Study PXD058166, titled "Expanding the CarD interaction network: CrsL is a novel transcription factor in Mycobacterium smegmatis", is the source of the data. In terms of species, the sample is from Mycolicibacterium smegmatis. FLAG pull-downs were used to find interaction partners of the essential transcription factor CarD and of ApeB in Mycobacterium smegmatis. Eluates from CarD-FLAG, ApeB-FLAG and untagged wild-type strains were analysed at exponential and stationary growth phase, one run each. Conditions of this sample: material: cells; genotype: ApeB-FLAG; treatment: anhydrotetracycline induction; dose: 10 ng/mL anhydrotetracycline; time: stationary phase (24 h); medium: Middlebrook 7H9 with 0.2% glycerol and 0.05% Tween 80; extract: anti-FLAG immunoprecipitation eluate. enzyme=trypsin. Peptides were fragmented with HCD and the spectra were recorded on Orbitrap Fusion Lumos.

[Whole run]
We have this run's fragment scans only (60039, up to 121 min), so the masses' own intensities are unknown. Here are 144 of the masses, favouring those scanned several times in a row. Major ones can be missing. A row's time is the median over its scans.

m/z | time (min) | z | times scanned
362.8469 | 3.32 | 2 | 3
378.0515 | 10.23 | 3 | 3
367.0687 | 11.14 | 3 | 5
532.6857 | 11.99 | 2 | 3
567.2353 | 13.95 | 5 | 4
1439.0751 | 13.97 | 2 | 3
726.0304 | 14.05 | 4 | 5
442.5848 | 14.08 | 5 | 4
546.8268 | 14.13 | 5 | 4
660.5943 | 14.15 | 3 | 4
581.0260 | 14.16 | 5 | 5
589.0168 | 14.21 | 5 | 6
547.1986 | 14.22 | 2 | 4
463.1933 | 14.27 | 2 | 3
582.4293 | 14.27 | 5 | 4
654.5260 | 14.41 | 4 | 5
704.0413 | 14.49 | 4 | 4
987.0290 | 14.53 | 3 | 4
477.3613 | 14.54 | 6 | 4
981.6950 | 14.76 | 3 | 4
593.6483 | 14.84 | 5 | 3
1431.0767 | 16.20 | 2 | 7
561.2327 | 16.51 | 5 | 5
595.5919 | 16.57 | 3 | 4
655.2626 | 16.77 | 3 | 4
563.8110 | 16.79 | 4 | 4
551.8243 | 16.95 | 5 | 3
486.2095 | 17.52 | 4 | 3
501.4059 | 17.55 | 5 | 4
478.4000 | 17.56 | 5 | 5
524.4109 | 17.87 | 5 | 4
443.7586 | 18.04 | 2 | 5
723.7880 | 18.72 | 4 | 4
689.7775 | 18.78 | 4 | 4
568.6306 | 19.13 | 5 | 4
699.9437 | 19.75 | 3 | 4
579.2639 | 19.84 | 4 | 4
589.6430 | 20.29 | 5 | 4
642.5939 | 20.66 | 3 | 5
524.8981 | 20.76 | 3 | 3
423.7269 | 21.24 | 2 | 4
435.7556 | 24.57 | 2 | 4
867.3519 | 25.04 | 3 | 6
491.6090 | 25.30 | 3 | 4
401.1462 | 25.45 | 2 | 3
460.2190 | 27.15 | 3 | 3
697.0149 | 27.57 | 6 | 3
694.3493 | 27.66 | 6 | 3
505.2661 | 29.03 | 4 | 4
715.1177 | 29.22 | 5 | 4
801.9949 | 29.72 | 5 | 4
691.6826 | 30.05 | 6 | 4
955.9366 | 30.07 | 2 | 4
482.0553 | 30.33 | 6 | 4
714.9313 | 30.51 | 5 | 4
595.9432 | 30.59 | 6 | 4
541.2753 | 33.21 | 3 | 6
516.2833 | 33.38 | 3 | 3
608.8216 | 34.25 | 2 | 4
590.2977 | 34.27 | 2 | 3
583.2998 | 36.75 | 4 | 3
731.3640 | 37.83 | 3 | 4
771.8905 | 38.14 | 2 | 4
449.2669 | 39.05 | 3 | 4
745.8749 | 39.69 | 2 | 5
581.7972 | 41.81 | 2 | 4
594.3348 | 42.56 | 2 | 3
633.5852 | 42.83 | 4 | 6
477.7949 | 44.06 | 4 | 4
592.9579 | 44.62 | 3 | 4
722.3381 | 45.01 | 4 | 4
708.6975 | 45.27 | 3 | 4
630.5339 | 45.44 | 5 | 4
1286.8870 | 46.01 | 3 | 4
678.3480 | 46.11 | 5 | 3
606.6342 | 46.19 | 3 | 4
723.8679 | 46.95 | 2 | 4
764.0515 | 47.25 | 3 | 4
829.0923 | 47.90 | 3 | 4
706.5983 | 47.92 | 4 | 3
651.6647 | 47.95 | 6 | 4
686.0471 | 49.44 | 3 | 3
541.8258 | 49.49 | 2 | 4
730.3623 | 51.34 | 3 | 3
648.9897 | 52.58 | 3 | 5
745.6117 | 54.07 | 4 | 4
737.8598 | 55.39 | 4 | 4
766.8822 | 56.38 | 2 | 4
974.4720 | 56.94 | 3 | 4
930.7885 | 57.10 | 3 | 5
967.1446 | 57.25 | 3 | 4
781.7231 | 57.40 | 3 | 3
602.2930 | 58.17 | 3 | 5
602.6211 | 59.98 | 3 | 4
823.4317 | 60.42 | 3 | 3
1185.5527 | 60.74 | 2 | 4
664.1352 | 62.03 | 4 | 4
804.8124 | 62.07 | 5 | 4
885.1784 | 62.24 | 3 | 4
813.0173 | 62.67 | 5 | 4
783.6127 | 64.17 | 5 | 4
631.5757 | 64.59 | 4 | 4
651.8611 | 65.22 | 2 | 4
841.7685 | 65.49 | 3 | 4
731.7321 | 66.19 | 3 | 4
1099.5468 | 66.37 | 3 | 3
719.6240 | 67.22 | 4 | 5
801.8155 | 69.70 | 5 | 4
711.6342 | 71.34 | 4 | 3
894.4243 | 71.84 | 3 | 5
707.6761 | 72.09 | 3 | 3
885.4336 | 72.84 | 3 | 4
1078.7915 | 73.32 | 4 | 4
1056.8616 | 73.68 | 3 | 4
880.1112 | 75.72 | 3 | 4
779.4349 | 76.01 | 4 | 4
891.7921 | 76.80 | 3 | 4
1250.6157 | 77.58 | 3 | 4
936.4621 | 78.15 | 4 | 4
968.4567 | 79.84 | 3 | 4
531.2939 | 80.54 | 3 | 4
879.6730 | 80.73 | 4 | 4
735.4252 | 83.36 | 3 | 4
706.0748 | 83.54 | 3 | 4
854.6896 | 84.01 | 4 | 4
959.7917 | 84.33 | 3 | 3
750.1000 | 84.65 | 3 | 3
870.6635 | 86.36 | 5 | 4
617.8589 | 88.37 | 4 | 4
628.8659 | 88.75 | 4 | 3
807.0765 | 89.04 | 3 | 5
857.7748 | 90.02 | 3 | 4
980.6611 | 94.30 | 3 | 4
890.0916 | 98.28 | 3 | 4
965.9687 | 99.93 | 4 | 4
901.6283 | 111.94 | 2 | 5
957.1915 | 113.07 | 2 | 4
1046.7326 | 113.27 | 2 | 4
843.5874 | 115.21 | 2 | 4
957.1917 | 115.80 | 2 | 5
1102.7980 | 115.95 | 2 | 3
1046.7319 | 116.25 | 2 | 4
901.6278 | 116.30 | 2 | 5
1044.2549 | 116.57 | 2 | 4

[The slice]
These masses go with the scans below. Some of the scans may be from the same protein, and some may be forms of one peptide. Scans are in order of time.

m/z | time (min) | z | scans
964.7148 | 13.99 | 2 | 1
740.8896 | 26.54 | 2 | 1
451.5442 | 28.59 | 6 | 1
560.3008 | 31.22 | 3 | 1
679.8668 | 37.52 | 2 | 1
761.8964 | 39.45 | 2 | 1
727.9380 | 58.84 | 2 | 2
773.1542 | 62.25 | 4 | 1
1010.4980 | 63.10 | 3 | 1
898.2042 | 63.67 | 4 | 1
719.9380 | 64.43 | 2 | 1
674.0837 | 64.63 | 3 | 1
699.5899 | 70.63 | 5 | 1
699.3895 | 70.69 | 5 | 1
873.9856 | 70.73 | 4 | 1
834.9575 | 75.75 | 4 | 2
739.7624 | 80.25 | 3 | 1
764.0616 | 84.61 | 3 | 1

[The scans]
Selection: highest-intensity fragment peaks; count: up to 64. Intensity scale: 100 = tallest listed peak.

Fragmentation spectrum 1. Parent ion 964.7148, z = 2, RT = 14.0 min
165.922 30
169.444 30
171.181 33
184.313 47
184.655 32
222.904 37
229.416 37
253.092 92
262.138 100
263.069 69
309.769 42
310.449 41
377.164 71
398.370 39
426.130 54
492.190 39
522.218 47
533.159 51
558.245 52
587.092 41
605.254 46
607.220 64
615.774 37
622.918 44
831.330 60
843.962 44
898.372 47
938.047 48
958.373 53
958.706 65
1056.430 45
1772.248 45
Candidate sequences: no confident match

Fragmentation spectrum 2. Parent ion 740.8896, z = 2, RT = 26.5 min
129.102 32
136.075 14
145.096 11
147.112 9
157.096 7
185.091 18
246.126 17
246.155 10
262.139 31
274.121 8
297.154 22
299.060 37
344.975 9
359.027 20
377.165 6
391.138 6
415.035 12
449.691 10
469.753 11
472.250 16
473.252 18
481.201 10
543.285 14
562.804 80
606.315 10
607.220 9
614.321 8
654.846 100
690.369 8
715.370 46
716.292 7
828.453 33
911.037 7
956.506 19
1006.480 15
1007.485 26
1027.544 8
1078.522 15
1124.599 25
Candidate sequences: {"TAPSPAQITAAPEAR": "99%"}
From: Membrane protein (MSMEG_1944, A0QTS2)
Fragment matches: 654.85: y13++; 562.80: y11++; 715.37: y7; 828.45: y8; 1124.60: y11; 297.15: internal-PAQ; 956.51: y9; 185.09: internal-PS; 472.25: y4; 543.29: y5; 469.75: y9-H2O++; 145.10: a2; 606.32: y12++; 246.16: y2; 1027.54: y10; 690.37: y14++; 614.32: y6; 157.10: internal-PS-CO

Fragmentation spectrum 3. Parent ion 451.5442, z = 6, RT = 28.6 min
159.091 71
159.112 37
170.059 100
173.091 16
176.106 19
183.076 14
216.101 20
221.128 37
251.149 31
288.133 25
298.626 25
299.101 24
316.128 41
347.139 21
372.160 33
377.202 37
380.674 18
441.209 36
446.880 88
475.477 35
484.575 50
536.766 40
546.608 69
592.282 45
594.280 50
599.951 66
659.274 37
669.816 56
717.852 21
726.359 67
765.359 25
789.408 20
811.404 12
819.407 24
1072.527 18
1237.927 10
Candidate sequences: {"WEAGNTFTC[Carbamidomethyl]SVLHEGLHNHHTEK": "90%"}
Fragment matches: 446.88: y11+++; 159.09: imm. W; 546.61: y14+++; 726.36: y12++; 599.95: y15+++; 669.82: y11++; 484.58: y12+++; 592.28: y10-H2O++; 316.13: b2; 536.77: y9++; 659.27: b6; 377.20: y3; 251.15: internal-LH; 765.36: y6; 288.13: a2; 819.41: y14++; 347.14: internal-C[Carbamidomethyl]SV; 717.85: y12-NH3++; 1072.53: y9

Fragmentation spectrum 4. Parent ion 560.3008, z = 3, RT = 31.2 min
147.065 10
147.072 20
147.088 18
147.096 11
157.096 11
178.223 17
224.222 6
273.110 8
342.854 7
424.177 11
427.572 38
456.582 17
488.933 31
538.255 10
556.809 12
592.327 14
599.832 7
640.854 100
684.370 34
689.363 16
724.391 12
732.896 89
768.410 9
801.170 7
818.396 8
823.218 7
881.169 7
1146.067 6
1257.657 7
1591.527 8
Candidate sequences: {"[Acetyl]-TAPSPAQITAAPEARR": "90%"}
From: Membrane protein (MSMEG_1944, A0QTS2)
Fragment matches: 640.85: y12++; 732.90: y14++; 684.37: y13++; 488.93: y14+++; 456.58: y13+++; 592.33: y11++; 556.81: y10++; 768.41: y15++

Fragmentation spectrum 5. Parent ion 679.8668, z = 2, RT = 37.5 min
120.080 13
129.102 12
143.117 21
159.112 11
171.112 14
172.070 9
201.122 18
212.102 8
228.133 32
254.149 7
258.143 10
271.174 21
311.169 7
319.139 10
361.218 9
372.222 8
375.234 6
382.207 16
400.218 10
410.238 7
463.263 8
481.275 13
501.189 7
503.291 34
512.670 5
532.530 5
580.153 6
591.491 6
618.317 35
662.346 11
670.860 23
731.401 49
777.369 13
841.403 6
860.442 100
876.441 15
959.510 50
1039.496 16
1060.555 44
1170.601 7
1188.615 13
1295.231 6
Candidate sequences: {"GLGATVELDGATVR": "99%"}
From: UDP-N-acetylglucosamine 1-carboxyvinyltransferase (murA, I7FIQ1)
Fragment matches: 860.44: y8; 959.51: y9; 731.40: y7; 1060.56: y10; 618.32: y6; 503.29: y5; 228.13: b3; 670.86: prec-H2O++; 143.12: a2; 201.12: internal-TV; 382.21: b5-H2O; 171.11: b2; 1188.62: y12; 481.28: b6-H2O; 400.22: b5; 372.22: a5; 1170.60: y12-H2O; 375.23: y3
Looks chimeric with: NGFYVDSVDSVR [z=2] - 172.07: b2; 319.14: b3; 361.22: y3; 662.35: y6; 777.37: y7; 876.44: y8; 1039.50: y9

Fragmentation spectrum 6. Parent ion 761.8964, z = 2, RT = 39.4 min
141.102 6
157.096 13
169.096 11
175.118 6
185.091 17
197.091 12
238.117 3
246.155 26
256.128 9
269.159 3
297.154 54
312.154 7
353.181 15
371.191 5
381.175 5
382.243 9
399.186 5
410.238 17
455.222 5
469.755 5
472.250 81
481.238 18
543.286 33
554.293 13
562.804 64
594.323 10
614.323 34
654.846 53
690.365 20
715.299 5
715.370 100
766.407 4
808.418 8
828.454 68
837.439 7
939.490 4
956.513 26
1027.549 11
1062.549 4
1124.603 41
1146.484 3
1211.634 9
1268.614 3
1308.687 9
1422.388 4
Against scan 2, this peptide measures about 42.01 Da heavier. Shared peaks include that scan's y7, y8, y9, y10, y11, y11++, y13++ and y14++.
Candidate sequences: {"[Acetyl]-TAPSPAQITAAPEAR": "99%"}
From: Membrane protein (MSMEG_1944, A0QTS2)
Fragment matches: 715.37: y7; 472.25: y4; 828.45: y8; 562.80: y11++; 297.15: internal-PAQ; 654.85: y13++; 1124.60: y11; 614.32: y6; 543.29: y5; 956.51: y9; 246.16: y2; 690.37: y14++; 481.24: internal-PSPAQ; 185.09: internal-PS; 410.24: internal-PAQI; 353.18: internal-APSP; 554.29: y11-NH3++; 157.10: internal-PS-CO; 197.09: b2-H2O; 169.10: internal-AP; 1027.55: y10; 594.32: internal-PSPAQI; 1211.63: y12; 256.13: internal-APS; 1308.69: y13; 808.42: b8; 312.15: b3; 141.10: internal-AP-CO; 175.12: y1; 469.76: y9-H2O++; 371.19: a4; 381.18: b4-H2O; 399.19: b4; 455.22: y4-NH3; 939.49: y9-NH3; 238.12: internal-APS-H2O

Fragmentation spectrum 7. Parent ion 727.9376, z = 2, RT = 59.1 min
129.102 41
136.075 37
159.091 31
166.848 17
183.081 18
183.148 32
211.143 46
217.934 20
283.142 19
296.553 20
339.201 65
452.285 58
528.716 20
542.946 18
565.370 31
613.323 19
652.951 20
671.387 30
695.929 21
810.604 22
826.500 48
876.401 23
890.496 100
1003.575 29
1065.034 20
Candidate sequences: {"LPLQIPM[Oxidation]ITTALK": "90%"}
From: Membrane protein (MSMEG_1944, A0QTS2)
Fragment matches: 890.50: y8; 339.20: internal-PLQ; 452.29: b4; 826.50: y8-CH4SO; 211.14: b2; 129.10: y1-H2O; 183.15: a2; 565.37: b5; 671.39: y12++; 1003.58: y9; 695.93: prec-CH4SO++

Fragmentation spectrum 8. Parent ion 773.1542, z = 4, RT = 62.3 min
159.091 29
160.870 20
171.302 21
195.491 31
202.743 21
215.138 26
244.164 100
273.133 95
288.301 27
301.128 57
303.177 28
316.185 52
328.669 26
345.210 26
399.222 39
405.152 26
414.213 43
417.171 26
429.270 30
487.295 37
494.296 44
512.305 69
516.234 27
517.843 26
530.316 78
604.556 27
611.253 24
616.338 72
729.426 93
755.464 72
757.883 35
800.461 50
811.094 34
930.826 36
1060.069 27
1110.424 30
Candidate sequences: {"NWLIDGPLHLSKEQIDSAGNTAIEALQR": "90%"}
From: Conserved transmembrane protein (MSMEI_0242, I7FCT7)
Fragment matches: 273.13: a2; 729.43: y6; 616.34: y5; 301.13: b2; 800.46: y7; 414.21: b3; 399.22: internal-LIDG; 487.30: y4; 159.09: imm. W; 303.18: y2

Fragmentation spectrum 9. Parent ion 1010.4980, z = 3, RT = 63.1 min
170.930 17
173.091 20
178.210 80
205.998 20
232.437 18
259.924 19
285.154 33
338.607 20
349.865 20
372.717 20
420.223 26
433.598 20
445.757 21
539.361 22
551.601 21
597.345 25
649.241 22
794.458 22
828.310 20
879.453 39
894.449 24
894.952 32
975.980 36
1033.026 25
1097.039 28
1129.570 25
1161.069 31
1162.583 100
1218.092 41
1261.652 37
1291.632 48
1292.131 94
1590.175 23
Candidate sequences: {"LGNYFNQELYGRPTDVPWGLEIYER": "90%"}
From: Phosphatidylglycerol--prolipoprotein diacylglyceryl transferase (lgt, I7GAR9)
Fragment matches: 1162.58: y9; 1292.13: y21++ 13C; 1291.63: y21++; 1218.09: y20++; 879.45: y7; 1261.65: y10; 975.98: y16++; 285.15: b3; 894.95: y15++ 13C; 1161.07: b20++; 1097.04: y18++; 894.45: y15++

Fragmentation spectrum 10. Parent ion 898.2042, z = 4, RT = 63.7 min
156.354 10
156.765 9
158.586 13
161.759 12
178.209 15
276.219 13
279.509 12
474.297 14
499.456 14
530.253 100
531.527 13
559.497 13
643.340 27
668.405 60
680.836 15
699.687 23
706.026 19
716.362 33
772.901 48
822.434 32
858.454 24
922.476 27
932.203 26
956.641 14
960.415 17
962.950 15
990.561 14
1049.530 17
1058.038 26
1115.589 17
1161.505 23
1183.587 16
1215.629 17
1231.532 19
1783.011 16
Candidate sequences: {"VLLARDPHAEEEALVAESTTIIAAESDDLPERE": "90%"}
From: Conserved transmembrane protein (MSMEI_0242, I7FCT7)
Fragment matches: 530.25: y4; 668.41: b6; 772.90: b14++; 716.36: b13++; 822.43: b15++; 643.34: y5; 922.48: b17++; 1058.04: b20-H2O++; 1231.53: y11; 1215.63: b23++; 960.42: y8; 680.84: b12++

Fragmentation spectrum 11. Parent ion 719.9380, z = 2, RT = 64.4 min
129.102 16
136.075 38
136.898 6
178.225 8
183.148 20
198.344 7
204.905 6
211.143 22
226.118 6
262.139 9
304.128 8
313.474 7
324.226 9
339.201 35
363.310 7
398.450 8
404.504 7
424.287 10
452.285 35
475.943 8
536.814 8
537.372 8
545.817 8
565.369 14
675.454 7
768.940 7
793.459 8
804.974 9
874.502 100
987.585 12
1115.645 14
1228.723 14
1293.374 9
Against scan 7, the neutral mass is about 16.00 Da lighter. The peaks in common include scan 7's b2, b4 and b5. Moved by the same mass: that scan's y8 to 874.50, y9 to 987.59.
Candidate sequences: {"LPLQIPMITTALK": "90%"}
From: Membrane protein (MSMEG_1944, A0QTS2)
Fragment matches: 874.50: y8; 452.29: b4; 339.20: internal-PLQ; 211.14: b2; 183.15: a2; 129.10: y1-H2O; 565.37: b5; 1115.65: y10; 1228.72: y11; 987.59: y9; 424.29: a4; 324.23: b3; 793.46: b7; 537.37: a5

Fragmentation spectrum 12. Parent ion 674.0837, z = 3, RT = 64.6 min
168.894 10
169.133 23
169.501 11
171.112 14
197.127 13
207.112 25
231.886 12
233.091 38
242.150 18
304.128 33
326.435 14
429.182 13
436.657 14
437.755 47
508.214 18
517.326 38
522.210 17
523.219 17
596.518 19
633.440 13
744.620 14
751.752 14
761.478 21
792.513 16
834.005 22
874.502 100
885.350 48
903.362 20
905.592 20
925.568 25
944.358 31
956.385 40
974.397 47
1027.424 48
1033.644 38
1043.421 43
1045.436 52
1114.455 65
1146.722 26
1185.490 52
Compared with scan 11, this peptide measures about 581.37 Da heavier. Recurring here: scan 11's y8. Moved by the same mass: that scan's b2 to 792.51 (b8 here), b3 to 905.59 (b9 here), b4 to 1033.64 (b10 here), b5 to 1146.72 (b11 here).
Candidate sequences: {"LGAIARLPLQIPMITTALK": "90%"}
From: Membrane protein (MSMEG_1944, A0QTS2)
Fragment matches: 874.50: y8; 437.76: y8++; 517.33: b10++; 1033.64: b10; 1146.72: b11; 925.57: y17++; 905.59: b9; 242.15: b3; 792.51: b8; 171.11: b2

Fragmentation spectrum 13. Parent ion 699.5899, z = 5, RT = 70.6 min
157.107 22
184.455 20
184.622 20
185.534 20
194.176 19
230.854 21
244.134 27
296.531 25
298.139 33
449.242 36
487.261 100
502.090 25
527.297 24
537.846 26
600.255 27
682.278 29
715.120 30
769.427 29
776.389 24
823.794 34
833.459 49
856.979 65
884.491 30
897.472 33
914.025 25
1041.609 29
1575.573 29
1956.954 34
Candidate sequences: {"RLAAMLFGIGTLHFLAPKPFDSIVPAELPGSAR selected as M+1": "60%"}
From: Membrane protein (MSMEG_1944, A0QTS2), if the peptide is right
Fragment matches: 487.26: y5; 856.98: b16++; 833.46: y16-H2O++; 449.24: y9++; 897.47: y9; 298.14: internal-PAE; 244.13: y5++; 157.11: y1-H2O

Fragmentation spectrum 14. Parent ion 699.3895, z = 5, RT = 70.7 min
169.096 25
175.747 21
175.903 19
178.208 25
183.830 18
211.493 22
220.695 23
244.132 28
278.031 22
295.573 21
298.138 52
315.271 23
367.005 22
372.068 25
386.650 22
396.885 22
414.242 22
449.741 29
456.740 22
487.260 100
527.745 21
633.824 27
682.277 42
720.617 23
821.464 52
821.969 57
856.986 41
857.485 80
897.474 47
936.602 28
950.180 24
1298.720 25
Candidate sequences: {"RLAAMLFGIGTLHFLAPKPFDSIVPAELPGSAR": "60%"}
From: Membrane protein (MSMEG_1944, A0QTS2), if the peptide is right
Fragment matches: 487.26: y5; 857.49: b16++ 13C; 821.97: b15++ 13C; 298.14: internal-PAE; 821.46: b15++; 897.47: y9; 856.99: b16++; 244.13: y5++; 1298.72: b24++

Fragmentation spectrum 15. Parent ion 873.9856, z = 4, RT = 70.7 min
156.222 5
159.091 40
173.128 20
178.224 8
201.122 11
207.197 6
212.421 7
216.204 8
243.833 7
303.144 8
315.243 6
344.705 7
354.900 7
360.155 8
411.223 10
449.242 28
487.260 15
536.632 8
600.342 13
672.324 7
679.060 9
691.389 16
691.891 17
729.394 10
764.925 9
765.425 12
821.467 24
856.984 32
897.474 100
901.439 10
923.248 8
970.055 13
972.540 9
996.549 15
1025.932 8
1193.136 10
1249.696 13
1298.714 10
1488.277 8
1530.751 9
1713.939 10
Candidate sequences: {"RLAAMLFGIGTLHFLAPKPFDSIVPAELPGSAR": "90%"}
From: Membrane protein (MSMEG_1944, A0QTS2)
Fragment matches: 897.47: y9; 856.98: b16++; 449.24: y9++; 821.47: b15++; 173.13: internal-SI-CO; 691.89: b13++ 13C; 691.39: b13++; 996.55: y10; 487.26: y5; 600.34: y6; 765.43: b14++ 13C; 201.12: internal-SI; 1298.71: b24++; 411.22: internal-PAEL; 729.39: y7; 764.93: b14++; 679.06: b19+++; 360.16: internal-PFD

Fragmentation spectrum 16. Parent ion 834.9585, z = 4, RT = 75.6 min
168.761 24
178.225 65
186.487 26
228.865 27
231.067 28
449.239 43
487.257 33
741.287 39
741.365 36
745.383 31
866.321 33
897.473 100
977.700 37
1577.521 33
Compared with scan 15, this peptide measures about 156.11 Da lighter. Recurring here: scan 15's y5, y9 and y9++.
Candidate sequences: {"LAAMLFGIGTLHFLAPKPFDSIVPAELPGSAR": "60%"}
From: Membrane protein (MSMEG_1944, A0QTS2), if the peptide is right
Fragment matches: 897.47: y9; 449.24: y9++; 487.26: y5

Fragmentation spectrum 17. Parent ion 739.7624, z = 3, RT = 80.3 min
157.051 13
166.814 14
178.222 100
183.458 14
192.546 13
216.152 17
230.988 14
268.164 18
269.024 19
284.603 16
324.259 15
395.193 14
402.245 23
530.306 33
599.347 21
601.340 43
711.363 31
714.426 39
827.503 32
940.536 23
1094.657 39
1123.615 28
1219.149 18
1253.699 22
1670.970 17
Candidate sequences: {"GIPLPAFGDAIAPGIILAQGIGR": "90%"}
From: Phosphatidylglycerol--prolipoprotein diacylglyceryl transferase (lgt, I7GAR9)
Fragment matches: 601.34: y6; 714.43: y7; 1094.66: y11; 530.31: y5; 827.50: y8; 1123.62: b12; 402.25: y4; 268.16: b3

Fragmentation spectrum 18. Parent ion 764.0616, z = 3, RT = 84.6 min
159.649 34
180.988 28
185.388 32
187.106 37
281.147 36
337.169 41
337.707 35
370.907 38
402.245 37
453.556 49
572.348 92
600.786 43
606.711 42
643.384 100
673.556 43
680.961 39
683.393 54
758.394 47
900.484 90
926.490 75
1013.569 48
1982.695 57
Candidate sequences: unknown

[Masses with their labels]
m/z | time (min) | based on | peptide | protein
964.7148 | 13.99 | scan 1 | not assigned | -
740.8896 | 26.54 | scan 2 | TAPSPAQITAAPEAR | Membrane protein (A0QTS2)
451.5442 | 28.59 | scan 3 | WEAGNTFTC[Carbamidomethyl]SVLHEGLHNHHTEK | -
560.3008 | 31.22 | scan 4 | [Acetyl]-TAPSPAQITAAPEARR | Membrane protein (A0QTS2)
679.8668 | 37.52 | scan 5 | GLGATVELDGATVR | murA
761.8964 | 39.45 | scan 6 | [Acetyl]-TAPSPAQITAAPEAR | Membrane protein (A0QTS2)
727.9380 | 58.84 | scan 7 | LPLQIPM[Oxidation]ITTALK | Membrane protein (A0QTS2)
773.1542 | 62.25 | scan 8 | NWLIDGPLHLSKEQIDSAGNTAIEALQR | Conserved transmembrane protein (I7FCT7)
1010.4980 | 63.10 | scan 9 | LGNYFNQELYGRPTDVPWGLEIYER | lgt
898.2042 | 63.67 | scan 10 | VLLARDPHAEEEALVAESTTIIAAESDDLPERE | Conserved transmembrane protein (I7FCT7)
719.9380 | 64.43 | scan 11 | LPLQIPMITTALK | Membrane protein (A0QTS2)
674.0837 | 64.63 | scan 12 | LGAIARLPLQIPMITTALK | Membrane protein (A0QTS2)
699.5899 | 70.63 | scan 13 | RLAAMLFGIGTLHFLAPKPFDSIVPAELPGSAR selected as M+1 (uncertain) | Membrane protein (A0QTS2), if the peptide is right
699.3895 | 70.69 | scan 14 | RLAAMLFGIGTLHFLAPKPFDSIVPAELPGSAR (uncertain) | Membrane protein (A0QTS2), if the peptide is right
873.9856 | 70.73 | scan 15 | RLAAMLFGIGTLHFLAPKPFDSIVPAELPGSAR | Membrane protein (A0QTS2)
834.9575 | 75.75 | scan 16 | LAAMLFGIGTLHFLAPKPFDSIVPAELPGSAR (uncertain) | Membrane protein (A0QTS2), if the peptide is right
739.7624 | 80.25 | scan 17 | GIPLPAFGDAIAPGIILAQGIGR | lgt
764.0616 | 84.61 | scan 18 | not assigned | -

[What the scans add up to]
- Scans 2, 4, 6, 7, 11, 12 and 15: 5 peptides of Membrane protein (MSMEG_1944, A0QTS2). These scans cover residues 2-49 and 106-124 of its 129 residues. Scans 13, 14 and 16 may belong here too.
- Scans 8 and 10: 2 peptides of Conserved transmembrane protein (MSMEI_0242, I7FCT7). These scans cover residues 119-146 and 347-379 of its 379 residues.
- Scans 9 and 17: 2 peptides of Phosphatidylglycerol--prolipoprotein diacylglyceryl transferase (lgt, I7GAR9). These scans cover residues 123-170 of its 616 residues.